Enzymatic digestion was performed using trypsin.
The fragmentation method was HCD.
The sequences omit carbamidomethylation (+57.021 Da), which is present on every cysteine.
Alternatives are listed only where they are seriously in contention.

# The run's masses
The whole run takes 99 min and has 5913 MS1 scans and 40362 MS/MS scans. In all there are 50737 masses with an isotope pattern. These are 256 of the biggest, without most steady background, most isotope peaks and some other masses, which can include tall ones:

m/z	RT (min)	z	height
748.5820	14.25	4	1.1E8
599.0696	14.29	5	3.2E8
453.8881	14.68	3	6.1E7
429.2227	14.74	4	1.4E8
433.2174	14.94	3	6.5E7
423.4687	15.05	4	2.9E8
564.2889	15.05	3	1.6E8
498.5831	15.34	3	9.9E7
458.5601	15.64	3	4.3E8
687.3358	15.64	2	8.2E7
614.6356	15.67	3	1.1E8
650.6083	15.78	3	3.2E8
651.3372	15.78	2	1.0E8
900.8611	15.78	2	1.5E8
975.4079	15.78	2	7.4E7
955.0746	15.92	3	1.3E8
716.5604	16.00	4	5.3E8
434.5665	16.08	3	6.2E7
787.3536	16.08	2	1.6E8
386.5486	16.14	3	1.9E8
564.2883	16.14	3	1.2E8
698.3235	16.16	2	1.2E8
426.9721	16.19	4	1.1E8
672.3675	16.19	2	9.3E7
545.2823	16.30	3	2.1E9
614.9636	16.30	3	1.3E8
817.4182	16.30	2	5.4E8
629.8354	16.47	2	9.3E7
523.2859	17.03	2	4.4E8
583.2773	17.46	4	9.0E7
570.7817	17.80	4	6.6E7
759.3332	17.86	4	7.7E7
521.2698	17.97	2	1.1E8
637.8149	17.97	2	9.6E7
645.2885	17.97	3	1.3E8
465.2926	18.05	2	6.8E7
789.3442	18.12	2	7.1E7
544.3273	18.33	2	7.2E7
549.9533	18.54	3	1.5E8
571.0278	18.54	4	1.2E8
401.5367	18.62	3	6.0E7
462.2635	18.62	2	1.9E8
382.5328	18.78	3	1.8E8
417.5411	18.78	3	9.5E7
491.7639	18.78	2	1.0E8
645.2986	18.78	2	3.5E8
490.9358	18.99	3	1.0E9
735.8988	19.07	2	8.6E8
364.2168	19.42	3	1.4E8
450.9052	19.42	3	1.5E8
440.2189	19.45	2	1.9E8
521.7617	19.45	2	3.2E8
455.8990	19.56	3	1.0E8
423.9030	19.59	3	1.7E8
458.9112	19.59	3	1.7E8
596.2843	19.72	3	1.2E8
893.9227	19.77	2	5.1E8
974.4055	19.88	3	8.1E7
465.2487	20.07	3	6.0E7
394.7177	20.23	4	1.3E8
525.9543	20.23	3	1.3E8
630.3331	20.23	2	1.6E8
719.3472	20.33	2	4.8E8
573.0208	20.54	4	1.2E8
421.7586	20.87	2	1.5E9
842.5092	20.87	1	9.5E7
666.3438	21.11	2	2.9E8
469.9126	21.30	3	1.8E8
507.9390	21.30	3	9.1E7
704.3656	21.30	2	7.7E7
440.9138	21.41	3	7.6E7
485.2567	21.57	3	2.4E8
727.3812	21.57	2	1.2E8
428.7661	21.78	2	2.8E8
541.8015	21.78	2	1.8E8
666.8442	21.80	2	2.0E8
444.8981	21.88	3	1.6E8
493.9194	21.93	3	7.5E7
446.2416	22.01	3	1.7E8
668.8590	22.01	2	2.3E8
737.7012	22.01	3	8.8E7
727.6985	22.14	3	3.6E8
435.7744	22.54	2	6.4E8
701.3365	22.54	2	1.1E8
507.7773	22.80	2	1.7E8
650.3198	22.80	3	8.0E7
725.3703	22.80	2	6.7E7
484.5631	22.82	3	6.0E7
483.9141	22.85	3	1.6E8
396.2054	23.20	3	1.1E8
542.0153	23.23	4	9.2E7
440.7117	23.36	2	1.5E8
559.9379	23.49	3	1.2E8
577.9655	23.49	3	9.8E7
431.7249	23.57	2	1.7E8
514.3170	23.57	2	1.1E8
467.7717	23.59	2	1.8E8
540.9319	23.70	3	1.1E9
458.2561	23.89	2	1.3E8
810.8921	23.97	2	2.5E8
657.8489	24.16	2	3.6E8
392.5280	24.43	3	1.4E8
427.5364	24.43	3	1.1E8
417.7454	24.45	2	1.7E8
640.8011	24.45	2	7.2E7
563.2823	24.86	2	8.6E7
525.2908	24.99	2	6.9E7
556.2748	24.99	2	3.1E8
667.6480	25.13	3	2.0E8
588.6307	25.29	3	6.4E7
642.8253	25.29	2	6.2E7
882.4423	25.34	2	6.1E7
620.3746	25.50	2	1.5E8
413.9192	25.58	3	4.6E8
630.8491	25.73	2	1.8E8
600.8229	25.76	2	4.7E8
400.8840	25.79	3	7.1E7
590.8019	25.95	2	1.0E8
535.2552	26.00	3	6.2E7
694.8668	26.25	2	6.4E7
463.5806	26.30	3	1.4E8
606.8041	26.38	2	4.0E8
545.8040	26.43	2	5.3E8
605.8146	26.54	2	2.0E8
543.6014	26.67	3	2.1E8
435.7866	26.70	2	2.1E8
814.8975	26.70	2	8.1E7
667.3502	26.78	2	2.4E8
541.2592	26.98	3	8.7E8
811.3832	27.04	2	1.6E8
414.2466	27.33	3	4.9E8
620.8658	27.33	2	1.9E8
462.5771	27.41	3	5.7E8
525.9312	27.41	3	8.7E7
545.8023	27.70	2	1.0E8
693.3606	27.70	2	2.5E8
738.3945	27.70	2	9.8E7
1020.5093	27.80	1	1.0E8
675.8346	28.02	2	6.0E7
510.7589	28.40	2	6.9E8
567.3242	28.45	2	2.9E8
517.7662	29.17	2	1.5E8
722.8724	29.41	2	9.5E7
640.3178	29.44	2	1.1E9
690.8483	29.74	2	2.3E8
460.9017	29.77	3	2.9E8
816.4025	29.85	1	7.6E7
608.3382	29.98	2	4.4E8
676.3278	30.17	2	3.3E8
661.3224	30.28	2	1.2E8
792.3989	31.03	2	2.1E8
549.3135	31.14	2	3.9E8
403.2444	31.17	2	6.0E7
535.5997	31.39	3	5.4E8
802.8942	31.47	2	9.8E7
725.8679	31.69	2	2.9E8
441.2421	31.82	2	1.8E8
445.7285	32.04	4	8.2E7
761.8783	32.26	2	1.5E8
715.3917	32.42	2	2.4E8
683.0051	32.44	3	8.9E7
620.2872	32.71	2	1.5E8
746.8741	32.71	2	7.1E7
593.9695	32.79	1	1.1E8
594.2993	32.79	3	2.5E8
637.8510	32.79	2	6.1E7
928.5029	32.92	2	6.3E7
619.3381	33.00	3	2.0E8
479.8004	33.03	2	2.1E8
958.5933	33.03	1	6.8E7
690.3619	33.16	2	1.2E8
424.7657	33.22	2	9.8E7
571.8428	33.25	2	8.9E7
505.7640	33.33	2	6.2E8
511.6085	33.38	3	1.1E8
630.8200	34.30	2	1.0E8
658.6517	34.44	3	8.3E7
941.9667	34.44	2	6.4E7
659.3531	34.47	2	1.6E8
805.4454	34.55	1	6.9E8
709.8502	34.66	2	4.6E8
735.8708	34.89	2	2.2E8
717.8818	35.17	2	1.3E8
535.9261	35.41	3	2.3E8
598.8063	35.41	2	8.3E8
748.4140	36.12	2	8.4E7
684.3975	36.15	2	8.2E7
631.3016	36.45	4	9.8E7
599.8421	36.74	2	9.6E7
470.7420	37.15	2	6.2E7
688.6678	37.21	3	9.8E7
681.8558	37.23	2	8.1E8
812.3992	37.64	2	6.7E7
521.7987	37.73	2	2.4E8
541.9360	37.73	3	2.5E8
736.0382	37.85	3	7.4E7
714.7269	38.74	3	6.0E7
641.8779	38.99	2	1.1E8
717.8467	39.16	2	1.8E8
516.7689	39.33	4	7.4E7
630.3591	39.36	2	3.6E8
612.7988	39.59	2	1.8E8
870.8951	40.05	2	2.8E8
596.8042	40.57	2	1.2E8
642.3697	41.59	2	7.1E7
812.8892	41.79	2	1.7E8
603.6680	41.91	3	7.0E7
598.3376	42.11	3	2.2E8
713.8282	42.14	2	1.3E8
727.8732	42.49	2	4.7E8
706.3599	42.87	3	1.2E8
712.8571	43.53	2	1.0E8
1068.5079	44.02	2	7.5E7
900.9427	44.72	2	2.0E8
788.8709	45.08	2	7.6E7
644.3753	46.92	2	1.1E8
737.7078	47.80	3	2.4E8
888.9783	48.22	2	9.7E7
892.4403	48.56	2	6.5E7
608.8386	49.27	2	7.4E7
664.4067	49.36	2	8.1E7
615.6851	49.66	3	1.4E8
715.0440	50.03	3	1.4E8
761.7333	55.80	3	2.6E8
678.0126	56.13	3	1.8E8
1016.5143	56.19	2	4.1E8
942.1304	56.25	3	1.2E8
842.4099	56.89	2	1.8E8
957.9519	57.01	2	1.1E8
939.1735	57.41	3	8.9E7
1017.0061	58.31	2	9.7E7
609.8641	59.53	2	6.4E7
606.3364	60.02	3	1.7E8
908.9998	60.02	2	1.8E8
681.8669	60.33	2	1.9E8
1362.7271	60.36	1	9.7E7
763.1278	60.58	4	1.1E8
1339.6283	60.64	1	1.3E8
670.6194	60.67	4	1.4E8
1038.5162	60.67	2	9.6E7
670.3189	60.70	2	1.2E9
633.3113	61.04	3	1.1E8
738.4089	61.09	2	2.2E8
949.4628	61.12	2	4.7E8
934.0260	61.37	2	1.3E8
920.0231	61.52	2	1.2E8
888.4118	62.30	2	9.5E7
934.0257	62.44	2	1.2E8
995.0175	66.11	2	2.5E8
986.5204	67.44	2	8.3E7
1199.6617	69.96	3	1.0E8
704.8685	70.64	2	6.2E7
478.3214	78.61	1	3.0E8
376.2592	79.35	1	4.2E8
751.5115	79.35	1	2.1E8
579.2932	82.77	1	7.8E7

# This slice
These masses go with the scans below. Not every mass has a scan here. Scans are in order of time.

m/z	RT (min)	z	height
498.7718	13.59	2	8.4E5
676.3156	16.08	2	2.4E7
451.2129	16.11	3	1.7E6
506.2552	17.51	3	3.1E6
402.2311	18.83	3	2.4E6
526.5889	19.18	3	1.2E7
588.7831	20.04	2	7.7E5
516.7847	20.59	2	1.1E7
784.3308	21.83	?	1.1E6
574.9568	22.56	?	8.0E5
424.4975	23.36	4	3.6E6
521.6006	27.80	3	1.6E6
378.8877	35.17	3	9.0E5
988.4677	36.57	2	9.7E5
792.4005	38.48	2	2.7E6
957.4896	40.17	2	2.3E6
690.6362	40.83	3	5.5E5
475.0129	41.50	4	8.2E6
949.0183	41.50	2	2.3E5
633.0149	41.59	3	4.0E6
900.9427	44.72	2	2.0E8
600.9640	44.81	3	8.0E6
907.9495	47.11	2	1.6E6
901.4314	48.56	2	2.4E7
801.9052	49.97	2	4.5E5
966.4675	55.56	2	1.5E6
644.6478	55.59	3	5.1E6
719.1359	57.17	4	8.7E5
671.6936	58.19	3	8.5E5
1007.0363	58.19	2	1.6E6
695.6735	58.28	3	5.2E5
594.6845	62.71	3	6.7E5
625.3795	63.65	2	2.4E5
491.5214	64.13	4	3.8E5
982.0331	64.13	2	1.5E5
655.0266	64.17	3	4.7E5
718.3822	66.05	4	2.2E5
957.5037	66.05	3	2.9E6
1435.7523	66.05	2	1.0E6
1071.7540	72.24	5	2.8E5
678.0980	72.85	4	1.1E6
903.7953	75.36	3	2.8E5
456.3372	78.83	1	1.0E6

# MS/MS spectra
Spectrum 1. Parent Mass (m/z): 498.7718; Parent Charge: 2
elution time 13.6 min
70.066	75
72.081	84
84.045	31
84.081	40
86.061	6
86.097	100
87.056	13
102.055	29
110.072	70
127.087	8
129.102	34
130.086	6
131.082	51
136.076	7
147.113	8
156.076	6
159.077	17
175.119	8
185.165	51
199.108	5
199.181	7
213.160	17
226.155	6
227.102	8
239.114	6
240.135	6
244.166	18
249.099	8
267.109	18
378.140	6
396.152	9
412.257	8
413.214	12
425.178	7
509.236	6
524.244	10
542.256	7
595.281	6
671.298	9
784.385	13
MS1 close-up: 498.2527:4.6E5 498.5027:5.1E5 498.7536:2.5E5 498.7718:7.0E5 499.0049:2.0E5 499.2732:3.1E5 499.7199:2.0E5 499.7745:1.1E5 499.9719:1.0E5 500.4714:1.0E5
Peak labels: 147.11 [y1] | 413.21 [y3] | 542.26 [y4] | 671.30 [y5] | 784.39 [y6] | 213.16 [b2] | 129.10 [y1-H2O] | 130.09 [y1-NH3] | 524.24 [y4-H2O] | 185.17 [a2] | 239.11 [internal EH-CO] | 249.10 [internal EH-H2O] | 267.11 [internal EH] | 378.14 [internal EEH-H2O] | 396.15 [internal EEH] | 509.24 [internal LEEH] | 72.08 [imm V] | 84.05 [imm E-H2O] | 84.08 [imm K-NH3] | 86.10 [imm L/I] | 102.06 [imm E] | 110.07 [imm H]
Possible peptides:
#1 VLLEEHEK: 0.98

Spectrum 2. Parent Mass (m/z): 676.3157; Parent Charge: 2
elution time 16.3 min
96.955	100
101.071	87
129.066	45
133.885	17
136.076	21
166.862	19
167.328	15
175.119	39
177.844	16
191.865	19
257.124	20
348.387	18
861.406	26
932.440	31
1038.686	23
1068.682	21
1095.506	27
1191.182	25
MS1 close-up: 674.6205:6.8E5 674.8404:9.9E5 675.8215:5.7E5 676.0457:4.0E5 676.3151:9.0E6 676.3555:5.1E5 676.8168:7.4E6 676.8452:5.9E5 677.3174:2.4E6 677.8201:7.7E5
Peak labels: 175.12 [y1] | 861.41 [y8] | 932.44 [y9] | 1095.51 [y10] | 129.07 [b2] | 257.12 [b3] | 101.07 [a2] | 136.08 [imm Y]
Possible peptides:
#1 AGQYADSAAENVR: 0.90

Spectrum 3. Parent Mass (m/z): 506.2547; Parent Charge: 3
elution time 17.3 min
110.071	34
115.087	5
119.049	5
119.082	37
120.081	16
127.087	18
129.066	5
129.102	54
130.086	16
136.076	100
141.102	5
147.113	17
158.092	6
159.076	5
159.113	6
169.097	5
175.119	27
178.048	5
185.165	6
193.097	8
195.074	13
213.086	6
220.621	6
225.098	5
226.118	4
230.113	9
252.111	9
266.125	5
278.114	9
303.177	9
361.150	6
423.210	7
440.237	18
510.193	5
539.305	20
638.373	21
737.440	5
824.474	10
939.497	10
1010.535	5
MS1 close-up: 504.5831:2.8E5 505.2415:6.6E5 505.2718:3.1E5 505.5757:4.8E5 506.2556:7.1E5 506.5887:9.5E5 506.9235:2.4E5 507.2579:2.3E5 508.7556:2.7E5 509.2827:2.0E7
Peak labels: 175.12 [y1] | 303.18 [y2] | 440.24 [y3] | 220.62 [y3^2+] | 539.31 [y4] | 638.37 [y5] | 737.44 [y6] | 824.47 [y7] | 939.50 [y8] | 1010.54 [y9] | 230.11 [b2] | 158.09 [y1-NH3] | 423.21 [y3-NH3] | 213.09 [b2-NH3] | 266.13 [internal HQ] | 278.11 [internal GGY] | 110.07 [imm H] | 136.08 [imm Y]
Possible peptides:
#1 TQGGYADSVVVHQR: 0.99

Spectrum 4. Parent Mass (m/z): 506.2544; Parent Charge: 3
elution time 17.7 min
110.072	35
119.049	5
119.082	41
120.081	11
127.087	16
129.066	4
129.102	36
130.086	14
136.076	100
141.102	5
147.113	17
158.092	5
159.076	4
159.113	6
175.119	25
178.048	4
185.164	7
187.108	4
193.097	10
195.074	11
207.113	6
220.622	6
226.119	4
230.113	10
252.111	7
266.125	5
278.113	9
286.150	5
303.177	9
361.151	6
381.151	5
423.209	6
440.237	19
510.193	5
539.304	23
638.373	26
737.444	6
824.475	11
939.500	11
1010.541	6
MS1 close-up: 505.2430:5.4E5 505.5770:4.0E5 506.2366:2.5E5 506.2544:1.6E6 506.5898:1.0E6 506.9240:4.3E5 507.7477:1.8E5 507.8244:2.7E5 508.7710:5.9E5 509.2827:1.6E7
The same precursor as scan 3 and at about the same time. The peaks in common include scan 3's y3, y3^2+, y4, y5, y6, y7, y8 and y9.
Peak labels: 175.12 [y1] | 303.18 [y2] | 440.24 [y3] | 220.62 [y3^2+] | 539.30 [y4] | 638.37 [y5] | 737.44 [y6] | 824.48 [y7] | 939.50 [y8] | 1010.54 [y9] | 230.11 [b2] | 158.09 [y1-NH3] | 286.15 [y2-NH3] | 423.21 [y3-NH3] | 159.11 [internal SV-CO] | 187.11 [internal SV] | 266.13 [internal HQ] | 278.11 [internal GGY] | 110.07 [imm H] | 136.08 [imm Y]
Possible peptides:
#1 TQGGYADSVVVHQR: 0.99

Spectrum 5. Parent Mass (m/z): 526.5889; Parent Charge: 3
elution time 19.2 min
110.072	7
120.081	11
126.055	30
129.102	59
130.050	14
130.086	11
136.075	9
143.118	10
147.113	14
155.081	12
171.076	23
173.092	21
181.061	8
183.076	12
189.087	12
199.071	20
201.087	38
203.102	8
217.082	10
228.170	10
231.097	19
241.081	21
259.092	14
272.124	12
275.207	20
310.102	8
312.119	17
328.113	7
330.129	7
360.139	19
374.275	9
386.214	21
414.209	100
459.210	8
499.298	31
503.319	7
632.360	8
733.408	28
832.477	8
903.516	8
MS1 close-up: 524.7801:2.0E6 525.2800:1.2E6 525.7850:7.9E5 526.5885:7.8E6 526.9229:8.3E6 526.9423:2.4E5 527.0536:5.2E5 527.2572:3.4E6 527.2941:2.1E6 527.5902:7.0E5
Peak labels: 147.11 [y1] | 275.21 [y2] | 374.28 [y3] | 503.32 [y4] | 632.36 [y5] | 733.41 [y6] | 832.48 [y7] | 903.52 [y8] | 217.08 [b2] | 129.10 [y1-H2O] | 130.09 [y1-NH3] | 199.07 [b2-H2O] | 328.11 [b3-H2O] | 189.09 [a2] | 272.12 [internal AEA] | 312.12 [internal EEA-H2O] | 330.13 [internal EEA] | 360.14 [internal TEE] | 459.21 [internal VTEE]
Possible peptides:
#1 ESEEAEAVTEEVKK: 0.99

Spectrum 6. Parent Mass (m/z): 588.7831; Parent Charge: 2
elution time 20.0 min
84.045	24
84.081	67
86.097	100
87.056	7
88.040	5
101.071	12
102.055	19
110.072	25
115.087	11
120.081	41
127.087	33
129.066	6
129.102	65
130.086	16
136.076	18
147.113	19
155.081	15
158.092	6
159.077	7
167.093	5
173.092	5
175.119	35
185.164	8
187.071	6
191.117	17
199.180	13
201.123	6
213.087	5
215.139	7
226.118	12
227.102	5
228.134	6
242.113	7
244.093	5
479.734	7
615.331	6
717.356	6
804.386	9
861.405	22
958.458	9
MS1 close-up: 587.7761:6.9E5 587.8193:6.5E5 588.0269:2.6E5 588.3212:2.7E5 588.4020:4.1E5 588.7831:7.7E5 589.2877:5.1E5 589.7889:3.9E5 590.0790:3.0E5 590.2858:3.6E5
Peak labels: 175.12 [y1] | 717.36 [y6] | 804.39 [y7] | 861.41 [y8] | 958.46 [y9] | 479.73 [y9^2+] | 158.09 [y1-NH3] | 191.12 [a2] | 242.11 [internal PGS] | 84.05 [imm E-H2O] | 88.04 [imm D] | 101.07 [imm Q] | 102.06 [imm E] | 120.08 [imm F]
Possible peptides:
#1 AFPGSAQEVDR: 0.99

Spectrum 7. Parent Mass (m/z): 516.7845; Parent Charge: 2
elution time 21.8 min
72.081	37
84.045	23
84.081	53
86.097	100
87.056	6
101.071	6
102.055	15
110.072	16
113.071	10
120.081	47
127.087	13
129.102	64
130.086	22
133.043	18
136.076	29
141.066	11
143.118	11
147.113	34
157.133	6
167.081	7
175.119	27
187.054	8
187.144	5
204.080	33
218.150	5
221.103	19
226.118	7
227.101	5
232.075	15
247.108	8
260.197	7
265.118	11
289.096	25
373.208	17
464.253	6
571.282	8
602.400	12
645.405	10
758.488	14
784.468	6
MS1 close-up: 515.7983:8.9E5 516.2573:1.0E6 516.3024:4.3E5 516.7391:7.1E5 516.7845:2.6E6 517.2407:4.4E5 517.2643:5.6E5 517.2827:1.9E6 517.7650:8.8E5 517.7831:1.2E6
Peak labels: 175.12 [y1] | 645.41 [y5] | 232.08 [b2] | 289.10 [b3] | 784.47 [y7-NH3] | 133.04 [a1] | 204.08 [a2] | 72.08 [imm V] | 86.10 [imm L/I]
Possible peptides:
#1 CAGVSVLK[+43.0058]R: 0.45

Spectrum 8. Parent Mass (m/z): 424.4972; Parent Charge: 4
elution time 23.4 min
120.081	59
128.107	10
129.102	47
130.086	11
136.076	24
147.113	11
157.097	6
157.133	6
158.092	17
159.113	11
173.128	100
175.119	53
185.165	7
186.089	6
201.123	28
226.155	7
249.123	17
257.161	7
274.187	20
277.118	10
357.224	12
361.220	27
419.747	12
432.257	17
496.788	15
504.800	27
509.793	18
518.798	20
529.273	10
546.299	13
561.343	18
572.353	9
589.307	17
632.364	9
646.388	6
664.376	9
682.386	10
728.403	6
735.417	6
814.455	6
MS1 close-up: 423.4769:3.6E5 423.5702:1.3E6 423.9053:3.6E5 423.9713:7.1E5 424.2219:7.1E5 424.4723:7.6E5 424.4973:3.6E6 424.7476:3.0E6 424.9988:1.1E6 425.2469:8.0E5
Peak labels: 175.12 [y1] | 274.19 [y2] | 361.22 [y3] | 432.26 [y4] | 546.30 [y5] | 201.12 [b2] | 357.22 [b3] | 682.39 [b6] | 419.75 [b7^2+] | 518.80 [b9^2+] | 632.36 [b11^2+] | 158.09 [y1-NH3] | 257.16 [y2-NH3] | 529.27 [y5-NH3] | 664.38 [b6-H2O] | 509.79 [b9-H2O^2+] | 173.13 [a2] | 186.09 [internal NA]
Possible peptides:
#1 SIRPLDRPTINASVR: 0.99

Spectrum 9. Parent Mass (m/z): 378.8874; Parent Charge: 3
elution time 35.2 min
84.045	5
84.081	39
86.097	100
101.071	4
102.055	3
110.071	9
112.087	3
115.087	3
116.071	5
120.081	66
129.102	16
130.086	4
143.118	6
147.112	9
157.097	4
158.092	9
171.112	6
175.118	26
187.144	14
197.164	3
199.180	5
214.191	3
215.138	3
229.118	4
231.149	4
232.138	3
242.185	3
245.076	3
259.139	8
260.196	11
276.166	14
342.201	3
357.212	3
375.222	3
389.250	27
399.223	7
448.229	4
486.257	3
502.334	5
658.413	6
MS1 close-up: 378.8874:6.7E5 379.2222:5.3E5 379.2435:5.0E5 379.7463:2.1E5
Peak labels: 175.12 [y1] | 276.17 [y2] | 389.25 [y3] | 502.33 [y4] | 242.19 [b2] | 357.21 [b3] | 486.26 [b4] | 158.09 [y1-NH3] | 259.14 [y2-NH3] | 214.19 [a2] | 187.14 [internal LT-CO] | 215.14 [internal LT] | 229.12 [internal LD] | 245.08 [internal DE] | 84.05 [imm E-H2O] | 84.08 [imm K-NH3] | 86.10 [imm L/I] | 102.06 [imm E] | 112.09 [imm R-NH3] | 120.08 [imm F]
Possible peptides:
#1 KLDEFLLTR: 0.99

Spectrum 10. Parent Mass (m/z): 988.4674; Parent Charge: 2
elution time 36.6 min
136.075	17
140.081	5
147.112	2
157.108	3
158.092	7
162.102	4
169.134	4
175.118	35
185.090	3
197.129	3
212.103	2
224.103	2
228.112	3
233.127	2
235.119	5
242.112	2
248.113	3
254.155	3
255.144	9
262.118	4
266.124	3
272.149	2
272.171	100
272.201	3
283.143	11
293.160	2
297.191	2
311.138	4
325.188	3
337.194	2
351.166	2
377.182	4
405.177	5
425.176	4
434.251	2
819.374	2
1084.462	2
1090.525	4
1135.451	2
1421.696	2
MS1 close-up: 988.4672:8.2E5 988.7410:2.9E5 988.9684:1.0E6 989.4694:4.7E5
Peak labels: 175.12 [y1] | 272.17 [y2] | 311.14 [b2] | 157.11 [y1-H2O] | 158.09 [y1-NH3] | 255.14 [y2-NH3] | 283.14 [a2] | 169.13 [internal PV-CO] | 185.09 [internal PS] | 197.13 [internal PV] | 212.10 [internal NP] | 224.10 [internal PSG-H2O] | 235.12 [internal HP] | 242.11 [internal PSG] | 262.12 [internal FN] | 266.12 [internal GAH] | 325.19 [internal PVGA] | 405.18 [internal PSGY] | 136.08 [imm Y]
Possible peptides:
#1 YFNPVGAHPSGYIGEDPR: 0.40

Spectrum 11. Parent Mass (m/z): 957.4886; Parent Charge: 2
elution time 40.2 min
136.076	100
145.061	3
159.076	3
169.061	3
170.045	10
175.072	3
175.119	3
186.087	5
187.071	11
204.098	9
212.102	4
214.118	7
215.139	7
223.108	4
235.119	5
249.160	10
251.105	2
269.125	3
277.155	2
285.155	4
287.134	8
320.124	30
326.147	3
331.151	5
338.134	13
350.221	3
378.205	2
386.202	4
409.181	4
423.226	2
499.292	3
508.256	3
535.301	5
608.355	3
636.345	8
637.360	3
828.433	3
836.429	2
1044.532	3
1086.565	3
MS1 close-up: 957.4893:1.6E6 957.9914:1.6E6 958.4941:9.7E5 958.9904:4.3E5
Peak labels: 204.10 [y2] | 828.43 [y9] | 175.07 [b2] | 338.13 [b3] | 836.43 [b8] | 1086.57 [b10] | 186.09 [y2-H2O] | 187.07 [y2-NH3] | 285.16 [y3-H2O] | 320.12 [b3-H2O] | 159.08 [internal TG] | 212.10 [internal PN] | 214.12 [internal VN] | 215.14 [internal IT] | 223.11 [internal SY-CO] | 235.12 [internal HP] | 249.16 [internal YI-CO] | 251.11 [internal SY] | 269.13 [internal PNG] | 277.16 [internal YI] | 287.13 [internal TGQ] | 326.15 [internal PNGG] | 350.22 [internal VLH] | 378.21 [internal YIT] | 386.20 [internal TGQV] | 136.08 [imm Y]
Possible peptides:
#1 SSYITGQVLHPNGGTVVNA: 0.70

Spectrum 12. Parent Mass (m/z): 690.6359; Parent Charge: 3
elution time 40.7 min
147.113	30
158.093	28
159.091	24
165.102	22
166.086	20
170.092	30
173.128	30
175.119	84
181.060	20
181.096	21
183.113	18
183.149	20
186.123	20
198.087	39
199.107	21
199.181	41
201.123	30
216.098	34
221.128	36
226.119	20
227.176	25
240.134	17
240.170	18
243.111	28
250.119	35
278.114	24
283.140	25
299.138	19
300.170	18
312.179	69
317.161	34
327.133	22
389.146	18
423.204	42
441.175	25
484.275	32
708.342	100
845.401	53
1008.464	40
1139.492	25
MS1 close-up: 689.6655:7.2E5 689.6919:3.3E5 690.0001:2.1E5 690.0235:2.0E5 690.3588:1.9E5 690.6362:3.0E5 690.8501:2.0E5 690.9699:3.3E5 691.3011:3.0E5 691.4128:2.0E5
Peak labels: 175.12 [y1] | 708.34 [y7] | 845.40 [y8] | 423.20 [y8^2+] | 1008.46 [y9] | 216.10 [b3] | 158.09 [y1-NH3] | 317.16 [y6-H2O^2+] | 198.09 [b3-H2O] | 441.18 [internal NYY]
Possible peptides:
#1 GGTFQNYYMYHGGTNFGR: 0.90

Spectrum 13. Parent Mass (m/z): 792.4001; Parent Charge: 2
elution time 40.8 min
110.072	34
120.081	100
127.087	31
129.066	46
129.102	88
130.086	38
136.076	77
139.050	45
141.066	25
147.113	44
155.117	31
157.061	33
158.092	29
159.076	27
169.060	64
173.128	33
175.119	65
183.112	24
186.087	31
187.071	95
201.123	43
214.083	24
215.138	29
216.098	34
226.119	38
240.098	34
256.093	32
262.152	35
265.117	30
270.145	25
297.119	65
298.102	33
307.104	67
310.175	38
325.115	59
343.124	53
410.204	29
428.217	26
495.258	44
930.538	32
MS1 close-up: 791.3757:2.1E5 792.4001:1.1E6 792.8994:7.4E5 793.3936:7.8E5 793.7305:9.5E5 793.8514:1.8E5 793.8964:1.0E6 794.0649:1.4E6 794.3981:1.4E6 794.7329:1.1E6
Peak labels: 147.11 [y1] | 310.18 [y2] | 495.26 [y4] | 187.07 [b2] | 129.10 [y1-H2O] | 130.09 [y1-NH3] | 169.06 [b2-H2O] | 256.09 [b3-H2O] | 343.12 [b4-H2O] | 159.08 [a2] | 136.08 [imm Y]
Possible peptides:
#1 EGSSIINTTSVNAYK: 0.90

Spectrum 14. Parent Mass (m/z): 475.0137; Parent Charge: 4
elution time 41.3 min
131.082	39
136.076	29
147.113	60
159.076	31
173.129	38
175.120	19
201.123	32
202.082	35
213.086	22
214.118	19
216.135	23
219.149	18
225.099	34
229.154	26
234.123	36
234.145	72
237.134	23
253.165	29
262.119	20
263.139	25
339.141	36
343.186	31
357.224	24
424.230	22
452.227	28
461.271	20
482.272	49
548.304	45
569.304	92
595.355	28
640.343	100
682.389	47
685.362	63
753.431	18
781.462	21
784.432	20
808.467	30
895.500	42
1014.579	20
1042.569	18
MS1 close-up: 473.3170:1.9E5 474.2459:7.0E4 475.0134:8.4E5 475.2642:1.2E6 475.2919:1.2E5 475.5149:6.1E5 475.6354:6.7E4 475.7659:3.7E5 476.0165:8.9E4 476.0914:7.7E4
Peak labels: 147.11 [y1] | 234.15 [y2] | 461.27 [y4] | 548.30 [y5] | 685.36 [y6] | 343.19 [y6^2+] | 784.43 [y7] | 159.08 [b2] | 640.34 [b6] | 753.43 [b7] | 216.14 [y2-H2O] | 131.08 [a2] | 339.14 [internal HSN] | 357.22 [internal SIR] | 452.23 [internal HSNI] | 482.27 [internal IRPD]
Possible peptides:
#1 ASIRPDIVNFVHSNISK: 0.99

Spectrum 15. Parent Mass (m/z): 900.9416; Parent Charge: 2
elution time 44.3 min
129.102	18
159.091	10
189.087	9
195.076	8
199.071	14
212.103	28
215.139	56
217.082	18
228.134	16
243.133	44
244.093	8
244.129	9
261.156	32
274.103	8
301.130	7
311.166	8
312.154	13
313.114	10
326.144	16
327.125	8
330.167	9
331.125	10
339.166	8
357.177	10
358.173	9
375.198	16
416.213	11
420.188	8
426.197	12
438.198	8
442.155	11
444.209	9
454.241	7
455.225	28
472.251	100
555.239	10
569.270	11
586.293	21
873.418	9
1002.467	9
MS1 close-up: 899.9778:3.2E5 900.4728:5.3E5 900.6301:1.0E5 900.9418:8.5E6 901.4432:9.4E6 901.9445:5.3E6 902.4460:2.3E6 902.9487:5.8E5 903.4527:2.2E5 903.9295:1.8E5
Peak labels: 261.16 [y2] | 375.20 [y3] | 472.25 [y4] | 586.29 [y5] | 873.42 [y7] | 1002.47 [y8] | 243.13 [b2] | 330.17 [b3] | 129.10 [y1-H2O] | 244.13 [y2-NH3] | 358.17 [y3-NH3] | 454.24 [y4-H2O] | 455.23 [y4-NH3] | 569.27 [y5-NH3] | 312.15 [b3-H2O] | 555.24 [b6-H2O] | 215.14 [a2] | 189.09 [internal ES-CO] | 199.07 [internal ES-H2O] | 212.10 [internal NP] | 217.08 [internal ES] | 228.13 [internal GGL] | 244.09 [internal EGG] | 274.10 [internal SEG] | 301.13 [internal WN] | 326.14 [internal NPN] | 331.13 [internal SEGG] | 357.18 [internal EGGL] | 159.09 [imm W]
Possible peptides:
#1 IESEGGLIETWNPNNK: 0.99

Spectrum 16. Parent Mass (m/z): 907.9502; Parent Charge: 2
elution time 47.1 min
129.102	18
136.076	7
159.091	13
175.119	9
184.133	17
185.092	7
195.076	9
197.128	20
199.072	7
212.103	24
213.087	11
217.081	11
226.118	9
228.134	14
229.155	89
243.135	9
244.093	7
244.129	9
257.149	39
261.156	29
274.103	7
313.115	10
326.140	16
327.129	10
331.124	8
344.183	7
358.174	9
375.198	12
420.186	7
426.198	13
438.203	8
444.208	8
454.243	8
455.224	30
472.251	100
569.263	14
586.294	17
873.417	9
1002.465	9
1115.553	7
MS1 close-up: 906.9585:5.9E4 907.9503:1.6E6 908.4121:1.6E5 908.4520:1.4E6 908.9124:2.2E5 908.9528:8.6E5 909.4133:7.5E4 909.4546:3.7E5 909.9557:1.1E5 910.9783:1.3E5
Compared with scan 15, the neutral mass is about 14.02 Da heavier. Recurring here: scan 15's y2, y3, y4, y5, y7 and y8. Shifted by that mass: that scan's b2 to 257.15, b3 to 344.18.
Peak labels: 261.16 [y2] | 375.20 [y3] | 472.25 [y4] | 586.29 [y5] | 873.42 [y7] | 1002.47 [y8] | 1115.55 [y9] | 257.15 [b2] | 344.18 [b3] | 129.10 [y1-H2O] | 244.13 [y2-NH3] | 358.17 [y3-NH3] | 454.24 [y4-H2O] | 455.22 [y4-NH3] | 229.16 [a2] | 199.07 [internal SE-H2O] | 212.10 [internal NP] | 217.08 [internal SE] | 228.13 [internal GGL] | 243.14 [internal IE] | 244.09 [internal EGG] | 274.10 [internal SEG] | 331.12 [internal SEGG] | 159.09 [imm W]
Possible peptides:
#1 IE[+14.0157]SEGGLIETWNPNNK: 0.85

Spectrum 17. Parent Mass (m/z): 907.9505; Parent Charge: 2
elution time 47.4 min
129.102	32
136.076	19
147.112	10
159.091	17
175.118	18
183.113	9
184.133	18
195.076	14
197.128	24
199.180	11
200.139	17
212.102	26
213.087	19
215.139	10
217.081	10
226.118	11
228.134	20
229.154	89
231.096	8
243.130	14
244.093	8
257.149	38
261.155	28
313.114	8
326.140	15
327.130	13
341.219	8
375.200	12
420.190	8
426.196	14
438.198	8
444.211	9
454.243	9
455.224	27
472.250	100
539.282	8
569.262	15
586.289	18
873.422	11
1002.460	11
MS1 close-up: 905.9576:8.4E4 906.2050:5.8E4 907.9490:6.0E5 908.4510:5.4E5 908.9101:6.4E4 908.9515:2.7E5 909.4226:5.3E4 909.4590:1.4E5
Same precursor as scan 16 and at about the same time. Shared peaks include scan 16's b2, y2, y3, y4, y5, y7 and y8.
Peak labels: 147.11 [y1] | 261.16 [y2] | 375.20 [y3] | 472.25 [y4] | 586.29 [y5] | 873.42 [y7] | 1002.46 [y8] | 257.15 [b2] | 129.10 [y1-H2O] | 454.24 [y4-H2O] | 455.22 [y4-NH3] | 569.26 [b6-H2O] | 229.15 [a2] | 212.10 [internal NP] | 213.09 [internal E[+14.0157]S-H2O] | 217.08 [internal SE] | 228.13 [internal GGL] | 231.10 [internal E[+14.0157]S] | 244.09 [internal EGG] | 341.22 [internal GGLI] | 159.09 [imm W]
Possible peptides:
#1 IE[+14.0157]SEGGLIETWNPNNK: 0.75
#2 IESE[+14.0157]GGLIETWNPNNK: 0.10
Localization is not certain.

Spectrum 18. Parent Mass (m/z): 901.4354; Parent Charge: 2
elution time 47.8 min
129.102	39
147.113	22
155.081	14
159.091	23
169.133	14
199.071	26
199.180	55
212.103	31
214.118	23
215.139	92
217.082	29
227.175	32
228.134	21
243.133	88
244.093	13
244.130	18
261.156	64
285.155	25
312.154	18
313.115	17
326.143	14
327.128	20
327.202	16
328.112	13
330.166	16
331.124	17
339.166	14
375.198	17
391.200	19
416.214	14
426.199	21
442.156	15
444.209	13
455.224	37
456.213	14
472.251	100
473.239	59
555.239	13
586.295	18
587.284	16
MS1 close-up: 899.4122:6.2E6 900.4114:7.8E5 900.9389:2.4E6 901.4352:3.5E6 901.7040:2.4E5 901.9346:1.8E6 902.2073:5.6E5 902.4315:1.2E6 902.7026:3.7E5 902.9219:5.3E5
Peak labels: 147.11 [y1] | 261.16 [y2] | 375.20 [y3] | 472.25 [y4] | 587.28 [y5] | 243.13 [b2] | 330.17 [b3] | 129.10 [y1-H2O] | 244.13 [y2-NH3] | 455.22 [y4-NH3] | 312.15 [b3-H2O] | 555.24 [b6-H2O] | 215.14 [a2] | 199.07 [internal ES-H2O] | 199.18 [internal LI-CO] | 212.10 [internal PN] | 217.08 [internal ES] | 227.18 [internal LI] | 228.13 [internal GGL] | 244.09 [internal EGG] | 327.13 [internal N[+0.9840]PN] | 331.12 [internal SEGG] | 159.09 [imm W]
Possible peptides:
#1 IESEGGLIETWN[+0.9840]PNNK: 0.40
#2 IESEGGLIETWNPN[+0.9840]NK: 0.25
Localization is not certain.

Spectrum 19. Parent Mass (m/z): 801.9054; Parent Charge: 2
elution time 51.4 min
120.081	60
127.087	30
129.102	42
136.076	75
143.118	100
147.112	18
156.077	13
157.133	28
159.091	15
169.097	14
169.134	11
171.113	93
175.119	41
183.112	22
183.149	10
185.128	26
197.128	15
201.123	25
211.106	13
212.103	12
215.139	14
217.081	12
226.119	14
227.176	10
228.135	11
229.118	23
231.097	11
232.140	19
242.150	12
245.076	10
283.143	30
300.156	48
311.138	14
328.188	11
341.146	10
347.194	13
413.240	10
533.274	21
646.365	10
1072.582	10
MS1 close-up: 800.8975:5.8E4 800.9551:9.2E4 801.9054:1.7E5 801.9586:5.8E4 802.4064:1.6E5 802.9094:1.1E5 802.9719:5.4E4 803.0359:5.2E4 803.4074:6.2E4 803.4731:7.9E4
Peak labels: 147.11 [y1] | 347.19 [y3] | 533.27 [y4] | 646.37 [y5] | 171.11 [b2] | 300.16 [b3] | 129.10 [y1-H2O] | 143.12 [a2] | 328.19 [internal VEV] | 159.09 [imm W]
Possible peptides:
#1 AVEVTDEVNLWAEK: 0.85

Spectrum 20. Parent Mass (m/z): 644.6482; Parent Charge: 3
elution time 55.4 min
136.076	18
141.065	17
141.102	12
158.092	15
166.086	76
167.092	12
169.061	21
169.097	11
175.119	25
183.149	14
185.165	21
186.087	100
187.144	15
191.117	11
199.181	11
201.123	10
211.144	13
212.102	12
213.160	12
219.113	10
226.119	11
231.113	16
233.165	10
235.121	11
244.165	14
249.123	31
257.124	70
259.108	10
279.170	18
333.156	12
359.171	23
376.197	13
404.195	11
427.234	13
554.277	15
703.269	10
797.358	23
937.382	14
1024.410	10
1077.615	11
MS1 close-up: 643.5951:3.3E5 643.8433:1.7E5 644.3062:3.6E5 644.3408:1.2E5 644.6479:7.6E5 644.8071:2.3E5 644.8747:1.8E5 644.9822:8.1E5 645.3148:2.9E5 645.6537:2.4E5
Peak labels: 166.09 [y1] | 279.17 [y2] | 186.09 [b2] | 257.12 [b3] | 404.20 [b4] | 169.06 [b2-NH3] | 158.09 [a2] | 376.20 [a4] | 191.12 [internal AF-CO] | 201.12 [internal LS] | 219.11 [internal AF] | 235.12 [internal PH] | 333.16 [internal NAF] | 136.08 [imm Y]
Possible peptides:
#1 ANAFLSPHHYDSEAILF: 0.90

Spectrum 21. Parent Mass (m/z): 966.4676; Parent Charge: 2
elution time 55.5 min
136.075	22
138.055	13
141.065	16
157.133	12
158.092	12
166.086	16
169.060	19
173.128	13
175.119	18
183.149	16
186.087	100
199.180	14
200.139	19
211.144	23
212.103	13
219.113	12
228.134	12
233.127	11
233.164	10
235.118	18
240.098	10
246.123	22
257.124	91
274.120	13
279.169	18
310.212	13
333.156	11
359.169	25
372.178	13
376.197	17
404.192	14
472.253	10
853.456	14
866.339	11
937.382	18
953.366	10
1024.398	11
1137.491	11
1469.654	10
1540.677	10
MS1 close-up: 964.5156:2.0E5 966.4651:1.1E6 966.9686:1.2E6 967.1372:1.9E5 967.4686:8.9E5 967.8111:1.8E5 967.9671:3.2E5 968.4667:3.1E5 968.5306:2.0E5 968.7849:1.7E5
The same neutral mass as scan 20, at another charge and at about the same time. Recurring here: that scan's b2, b3, b4, y1 and y2.
Peak labels: 166.09 [y1] | 279.17 [y2] | 186.09 [b2] | 257.12 [b3] | 404.19 [b4] | 1469.65 [b13] | 1540.68 [b14] | 169.06 [b2-NH3] | 240.10 [b3-NH3] | 158.09 [a2] | 376.20 [a4] | 219.11 [internal AF] | 235.12 [internal PH] | 333.16 [internal NAF] | 372.18 [internal PHH] | 136.08 [imm Y]
Possible peptides:
#1 ANAFLSPHHYDSEAILF: 0.90

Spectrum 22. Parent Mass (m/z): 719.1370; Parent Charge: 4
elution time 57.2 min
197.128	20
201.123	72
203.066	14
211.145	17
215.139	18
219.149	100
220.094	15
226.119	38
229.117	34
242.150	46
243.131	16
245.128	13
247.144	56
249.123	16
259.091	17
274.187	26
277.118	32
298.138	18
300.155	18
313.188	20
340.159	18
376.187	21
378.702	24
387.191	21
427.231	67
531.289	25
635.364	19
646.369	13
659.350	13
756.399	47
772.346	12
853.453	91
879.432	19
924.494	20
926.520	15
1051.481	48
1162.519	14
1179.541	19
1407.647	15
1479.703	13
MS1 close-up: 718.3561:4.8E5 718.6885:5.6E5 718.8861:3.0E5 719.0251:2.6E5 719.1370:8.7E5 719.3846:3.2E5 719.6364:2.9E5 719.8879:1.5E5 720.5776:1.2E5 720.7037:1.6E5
Peak labels: 274.19 [y2] | 531.29 [y5] | 659.35 [y6] | 756.40 [y7] | 378.70 [y7^2+] | 853.45 [y8] | 427.23 [y8^2+] | 924.49 [y9] | 242.15 [b3] | 313.19 [b4]
Possible peptides:
#1 AAVAWEPNKPLTVQDVQVAPPQAGEVR picked at isotope +3: 0.90

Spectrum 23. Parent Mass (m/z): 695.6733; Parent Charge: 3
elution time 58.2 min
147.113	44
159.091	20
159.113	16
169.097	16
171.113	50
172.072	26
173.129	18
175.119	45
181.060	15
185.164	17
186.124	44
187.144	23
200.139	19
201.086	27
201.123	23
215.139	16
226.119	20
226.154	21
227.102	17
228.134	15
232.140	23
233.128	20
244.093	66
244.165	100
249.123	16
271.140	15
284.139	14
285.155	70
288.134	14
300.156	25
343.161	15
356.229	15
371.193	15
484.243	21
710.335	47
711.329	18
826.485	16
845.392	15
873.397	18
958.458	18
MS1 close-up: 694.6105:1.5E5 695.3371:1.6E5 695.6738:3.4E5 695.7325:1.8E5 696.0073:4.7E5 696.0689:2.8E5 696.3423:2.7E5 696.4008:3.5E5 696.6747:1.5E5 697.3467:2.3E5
Peak labels: 147.11 [y1] | 484.24 [y4] | 710.34 [y6] | 873.40 [y7] | 244.09 [b2] | 343.16 [b3]
Possible peptides:
#1 DQVAEVAVESLAYPESSYK: 0.90

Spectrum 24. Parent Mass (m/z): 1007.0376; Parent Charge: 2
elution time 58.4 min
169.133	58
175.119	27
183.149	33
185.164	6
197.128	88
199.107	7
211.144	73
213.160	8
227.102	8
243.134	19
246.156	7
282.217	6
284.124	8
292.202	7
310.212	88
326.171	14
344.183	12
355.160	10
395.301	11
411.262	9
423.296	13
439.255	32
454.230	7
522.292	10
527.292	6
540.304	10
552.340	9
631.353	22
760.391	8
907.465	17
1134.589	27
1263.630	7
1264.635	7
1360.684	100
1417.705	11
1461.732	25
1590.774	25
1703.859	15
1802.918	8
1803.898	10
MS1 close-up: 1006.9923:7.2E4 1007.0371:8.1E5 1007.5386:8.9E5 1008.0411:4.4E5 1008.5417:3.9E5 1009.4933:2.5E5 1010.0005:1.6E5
Peak labels: 175.12 [y1] | 246.16 [y2] | 631.35 [y6] | 760.39 [y7] | 907.47 [y8] | 1134.59 [y11] | 1263.63 [y12] | 1360.68 [y13] | 1461.73 [y14] | 1590.77 [y15] | 1703.86 [y16] | 1802.92 [y17] | 211.14 [b2] | 310.21 [b3] | 423.30 [b4] | 552.34 [b5] | 527.29 [y5-NH3] | 292.20 [b3-H2O] | 183.15 [a2] | 282.22 [a3] | 395.30 [a4] | 169.13 [internal PV-CO] | 185.16 [internal VL-CO] | 197.13 [internal PV] | 199.11 [internal TP] | 213.16 [internal VL] | 227.10 [internal PE] | 243.13 [internal LE] | 284.12 [internal PEG] | 326.17 [internal LET-H2O] | 344.18 [internal LET] | 355.16 [internal PEGA] | 439.26 [internal PVLE] | 454.23 [internal PEGAV] | 540.30 [internal PVLET] | 1264.64 [y12 isotope]
Possible peptides:
#1 IPVLETPEGAVFESNAIAR: 0.99

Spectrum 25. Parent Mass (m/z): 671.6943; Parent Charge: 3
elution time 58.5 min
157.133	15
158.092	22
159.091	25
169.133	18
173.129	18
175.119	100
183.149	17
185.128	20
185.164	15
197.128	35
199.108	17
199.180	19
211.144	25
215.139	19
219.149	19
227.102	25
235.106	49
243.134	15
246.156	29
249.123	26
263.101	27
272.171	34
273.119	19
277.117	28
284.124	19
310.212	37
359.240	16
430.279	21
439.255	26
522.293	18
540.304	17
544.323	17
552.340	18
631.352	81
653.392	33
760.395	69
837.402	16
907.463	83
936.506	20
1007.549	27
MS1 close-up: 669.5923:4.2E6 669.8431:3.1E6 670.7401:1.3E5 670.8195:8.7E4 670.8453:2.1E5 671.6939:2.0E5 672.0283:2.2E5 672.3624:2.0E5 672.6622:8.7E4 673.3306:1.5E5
The same neutral mass as scan 24, at another charge and at about the same time. The peaks in common include that scan's b2, b3, b5, y1, y2, y6, y7 and y8.
Peak labels: 175.12 [y1] | 246.16 [y2] | 359.24 [y3] | 430.28 [y4] | 544.32 [y5] | 631.35 [y6] | 760.40 [y7] | 907.46 [y8] | 211.14 [b2] | 310.21 [b3] | 552.34 [b5] | 653.39 [b6] | 936.51 [b9] | 1007.55 [b10] | 158.09 [y1-NH3] | 183.15 [a2] | 157.13 [internal AI-CO] | 169.13 [internal PV-CO] | 185.13 [internal AI] | 197.13 [internal PV] | 199.11 [internal TP] | 215.14 [internal LE-CO] | 227.10 [internal PE] | 243.13 [internal LE] | 249.12 [internal FE-CO] | 273.12 [internal SNA] | 277.12 [internal FE] | 284.12 [internal PEG] | 439.26 [internal PVLE] | 540.30 [internal PVLET]
Possible peptides:
#1 IPVLETPEGAVFESNAIAR: 0.99

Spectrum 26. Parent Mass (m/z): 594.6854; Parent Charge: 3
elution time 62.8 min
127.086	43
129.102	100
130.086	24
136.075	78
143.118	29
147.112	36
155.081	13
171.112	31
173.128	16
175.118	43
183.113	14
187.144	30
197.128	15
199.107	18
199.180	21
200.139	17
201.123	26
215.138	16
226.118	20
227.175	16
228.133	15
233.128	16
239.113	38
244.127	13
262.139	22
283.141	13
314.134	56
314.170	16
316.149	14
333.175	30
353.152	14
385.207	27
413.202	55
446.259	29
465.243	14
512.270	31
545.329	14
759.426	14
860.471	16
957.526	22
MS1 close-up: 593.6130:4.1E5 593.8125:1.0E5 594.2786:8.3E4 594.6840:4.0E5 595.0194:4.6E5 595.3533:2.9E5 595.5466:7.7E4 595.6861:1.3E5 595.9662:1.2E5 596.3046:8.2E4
Peak labels: 147.11 [y1] | 262.14 [y2] | 333.18 [y3] | 446.26 [y4] | 545.33 [y5] | 759.43 [y7] | 860.47 [y8] | 957.53 [y9] | 129.10 [y1-H2O] | 130.09 [y1-NH3] | 244.13 [y2-H2O] | 316.15 [y3-NH3] | 226.12 [b2-NH3] | 283.14 [b3-NH3] | 314.13 [internal PTD] | 314.17 [internal DVV] | 413.20 [internal PTDV] | 512.27 [internal PTDVV]
Possible peptides:
#1 AK[+43.0058]GVSLLLPTDVVIADK: 0.70
#2 [+43.0058]-AKGVSLLLPTDVVIADK: 0.10
Localization is not certain.

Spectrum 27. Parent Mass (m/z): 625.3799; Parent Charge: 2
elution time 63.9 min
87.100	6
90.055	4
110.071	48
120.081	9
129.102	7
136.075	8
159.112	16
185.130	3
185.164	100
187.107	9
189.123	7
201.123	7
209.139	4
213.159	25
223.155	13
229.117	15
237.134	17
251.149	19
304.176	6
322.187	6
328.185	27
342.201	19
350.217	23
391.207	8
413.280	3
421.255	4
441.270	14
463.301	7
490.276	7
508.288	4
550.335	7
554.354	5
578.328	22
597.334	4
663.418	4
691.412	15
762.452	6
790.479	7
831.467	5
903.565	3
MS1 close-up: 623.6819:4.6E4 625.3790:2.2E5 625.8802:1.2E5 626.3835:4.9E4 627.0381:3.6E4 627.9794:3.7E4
Peak labels: 90.06 [y1] | 189.12 [y2] | 597.33 [y6] | 213.16 [b2] | 328.19 [b3] | 441.27 [b4] | 554.35 [b5] | 790.48 [b7] | 903.57 [b8] | 185.16 [a2] | 159.11 [internal SV-CO] | 187.11 [internal SV] | 201.12 [internal ID-CO] | 209.14 [internal VH-CO] | 223.16 [internal HI-CO] | 229.12 [internal ID] | 237.13 [internal VH] | 251.15 [internal HI] | 322.19 [internal HIA] | 342.20 [internal IDL] | 350.22 [internal IVH] | 421.26 [internal VHIA] | 463.30 [internal LIVH] | 110.07 [imm H]
Possible peptides:
#1 VIDLIVHIASVA: 0.99

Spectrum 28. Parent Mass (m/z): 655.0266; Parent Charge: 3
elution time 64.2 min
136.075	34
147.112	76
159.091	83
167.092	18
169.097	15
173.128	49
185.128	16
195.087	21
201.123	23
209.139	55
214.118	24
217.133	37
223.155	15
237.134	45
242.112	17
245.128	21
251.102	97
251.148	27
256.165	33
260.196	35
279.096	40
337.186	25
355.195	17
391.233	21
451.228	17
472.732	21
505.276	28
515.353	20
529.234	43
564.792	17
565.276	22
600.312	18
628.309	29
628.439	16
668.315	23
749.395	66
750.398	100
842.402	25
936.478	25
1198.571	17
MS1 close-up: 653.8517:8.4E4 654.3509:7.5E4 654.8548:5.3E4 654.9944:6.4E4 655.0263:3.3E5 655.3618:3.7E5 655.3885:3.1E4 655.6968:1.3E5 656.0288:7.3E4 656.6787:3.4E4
Peak labels: 147.11 [y1] | 260.20 [y2] | 515.35 [y5] | 628.44 [y6] | 279.10 [b2] | 529.23 [b4] | 628.31 [b5] | 842.40 [b7] | 1198.57 [b11] | 668.32 [b12^2+] | 251.10 [a2] | 600.31 [a5] | 256.17 [internal IAA] | 451.23 [internal HVVD] | 136.08 [imm Y]
Possible peptides:
#1 DYIHVVDLADGHIAALLK: 0.99

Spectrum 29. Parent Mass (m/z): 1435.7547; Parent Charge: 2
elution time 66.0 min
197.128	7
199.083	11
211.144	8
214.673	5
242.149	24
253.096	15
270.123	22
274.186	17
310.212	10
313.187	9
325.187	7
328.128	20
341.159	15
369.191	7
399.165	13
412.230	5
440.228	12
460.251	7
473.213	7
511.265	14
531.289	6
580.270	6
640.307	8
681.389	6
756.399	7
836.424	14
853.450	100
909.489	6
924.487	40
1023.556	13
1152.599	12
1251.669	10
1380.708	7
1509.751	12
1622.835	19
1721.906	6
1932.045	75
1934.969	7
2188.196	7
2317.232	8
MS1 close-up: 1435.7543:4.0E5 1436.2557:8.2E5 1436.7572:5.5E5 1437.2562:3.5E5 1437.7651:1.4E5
Peak labels: 274.19 [y2] | 460.25 [y4] | 531.29 [y5] | 756.40 [y7] | 853.45 [y8] | 924.49 [y9] | 1023.56 [y10] | 242.15 [b3] | 313.19 [b4] | 836.42 [y8-NH3] | 580.27 [internal PPQAGE]
Possible peptides:
#1 AAVAWEPNKPLTVQDVQVAPPQAGEVR: 0.90

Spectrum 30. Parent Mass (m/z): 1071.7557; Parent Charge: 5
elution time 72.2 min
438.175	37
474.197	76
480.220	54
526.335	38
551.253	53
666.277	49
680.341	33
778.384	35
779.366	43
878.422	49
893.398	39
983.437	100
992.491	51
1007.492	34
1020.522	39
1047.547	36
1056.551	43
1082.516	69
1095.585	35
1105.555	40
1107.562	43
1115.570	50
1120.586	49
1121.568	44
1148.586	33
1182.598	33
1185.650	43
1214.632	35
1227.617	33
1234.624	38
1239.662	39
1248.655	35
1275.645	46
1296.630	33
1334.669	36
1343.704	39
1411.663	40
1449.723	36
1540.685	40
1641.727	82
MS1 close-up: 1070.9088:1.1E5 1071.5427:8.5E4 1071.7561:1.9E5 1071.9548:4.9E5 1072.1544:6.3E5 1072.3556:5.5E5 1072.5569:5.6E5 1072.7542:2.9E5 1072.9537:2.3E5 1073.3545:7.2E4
Peak labels: none made
Possible peptides: no confident match

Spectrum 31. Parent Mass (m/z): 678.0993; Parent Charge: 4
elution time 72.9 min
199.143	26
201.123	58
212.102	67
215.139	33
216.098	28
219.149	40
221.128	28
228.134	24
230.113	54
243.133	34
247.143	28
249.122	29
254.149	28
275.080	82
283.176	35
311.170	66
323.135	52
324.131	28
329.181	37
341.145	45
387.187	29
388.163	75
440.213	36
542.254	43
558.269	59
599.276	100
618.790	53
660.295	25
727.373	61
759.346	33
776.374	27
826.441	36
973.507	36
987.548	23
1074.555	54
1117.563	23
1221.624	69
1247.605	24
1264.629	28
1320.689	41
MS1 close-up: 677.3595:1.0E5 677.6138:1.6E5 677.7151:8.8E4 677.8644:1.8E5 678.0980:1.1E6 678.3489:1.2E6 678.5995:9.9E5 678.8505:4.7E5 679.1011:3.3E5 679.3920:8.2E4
Peak labels: none made
Possible peptides: unassigned

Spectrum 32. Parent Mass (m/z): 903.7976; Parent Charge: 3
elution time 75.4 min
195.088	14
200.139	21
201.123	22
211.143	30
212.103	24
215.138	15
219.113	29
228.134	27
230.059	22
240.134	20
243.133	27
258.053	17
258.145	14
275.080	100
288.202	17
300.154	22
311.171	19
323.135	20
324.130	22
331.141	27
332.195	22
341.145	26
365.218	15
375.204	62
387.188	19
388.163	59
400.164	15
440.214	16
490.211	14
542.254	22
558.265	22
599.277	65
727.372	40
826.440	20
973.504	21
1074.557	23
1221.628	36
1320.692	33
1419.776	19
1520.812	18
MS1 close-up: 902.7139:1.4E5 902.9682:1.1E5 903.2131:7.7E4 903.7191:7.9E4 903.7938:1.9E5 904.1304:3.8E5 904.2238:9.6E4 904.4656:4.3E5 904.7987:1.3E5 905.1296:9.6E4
Peak labels: none made
Possible peptides: unidentified

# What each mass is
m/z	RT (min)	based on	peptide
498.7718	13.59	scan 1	VLLEEHEK
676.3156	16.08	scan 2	AGQYADSAAENVR
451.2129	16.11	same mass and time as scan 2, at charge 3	AGQYADSAAENVR
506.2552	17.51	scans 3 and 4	TQGGYADSVVVHQR
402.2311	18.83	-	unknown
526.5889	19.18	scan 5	ESEEAEAVTEEVKK
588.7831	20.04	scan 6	AFPGSAQEVDR
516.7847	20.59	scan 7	CAGVSVLK[+43.0058]R (only a guess)
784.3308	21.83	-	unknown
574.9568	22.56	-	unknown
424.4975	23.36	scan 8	SIRPLDRPTINASVR
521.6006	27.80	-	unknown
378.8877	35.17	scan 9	KLDEFLLTR
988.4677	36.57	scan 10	YFNPVGAHPSGYIGEDPR (only a guess)
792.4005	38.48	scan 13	EGSSIINTTSVNAYK
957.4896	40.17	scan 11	SSYITGQVLHPNGGTVVNA (uncertain)
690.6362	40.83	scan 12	GGTFQNYYMYHGGTNFGR
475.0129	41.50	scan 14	ASIRPDIVNFVHSNISK
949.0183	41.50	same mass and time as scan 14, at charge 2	ASIRPDIVNFVHSNISK
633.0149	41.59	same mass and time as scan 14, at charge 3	ASIRPDIVNFVHSNISK
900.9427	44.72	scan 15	IESEGGLIETWNPNNK
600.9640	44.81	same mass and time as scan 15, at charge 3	IESEGGLIETWNPNNK
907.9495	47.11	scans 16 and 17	IE[+14.0157]SEGGLIETWNPNNK
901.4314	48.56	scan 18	IESEGGLIETWN[+0.9840]PNNK (only a guess)
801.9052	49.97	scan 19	AVEVTDEVNLWAEK
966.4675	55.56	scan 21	ANAFLSPHHYDSEAILF
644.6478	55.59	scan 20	ANAFLSPHHYDSEAILF
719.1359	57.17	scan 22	AAVAWEPNKPLTVQDVQVAPPQAGEVR picked at isotope +3
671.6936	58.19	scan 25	IPVLETPEGAVFESNAIAR
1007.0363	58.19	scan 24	IPVLETPEGAVFESNAIAR
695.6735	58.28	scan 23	DQVAEVAVESLAYPESSYK
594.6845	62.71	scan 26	AK[+43.0058]GVSLLLPTDVVIADK (uncertain)
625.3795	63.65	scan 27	VIDLIVHIASVA
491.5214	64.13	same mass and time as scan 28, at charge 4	DYIHVVDLADGHIAALLK
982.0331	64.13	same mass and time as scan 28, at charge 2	DYIHVVDLADGHIAALLK
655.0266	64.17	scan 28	DYIHVVDLADGHIAALLK
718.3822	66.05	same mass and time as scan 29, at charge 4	AAVAWEPNKPLTVQDVQVAPPQAGEVR
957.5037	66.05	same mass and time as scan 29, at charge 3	AAVAWEPNKPLTVQDVQVAPPQAGEVR
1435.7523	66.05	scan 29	AAVAWEPNKPLTVQDVQVAPPQAGEVR
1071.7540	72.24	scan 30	unknown
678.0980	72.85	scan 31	unknown
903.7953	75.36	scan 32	unknown
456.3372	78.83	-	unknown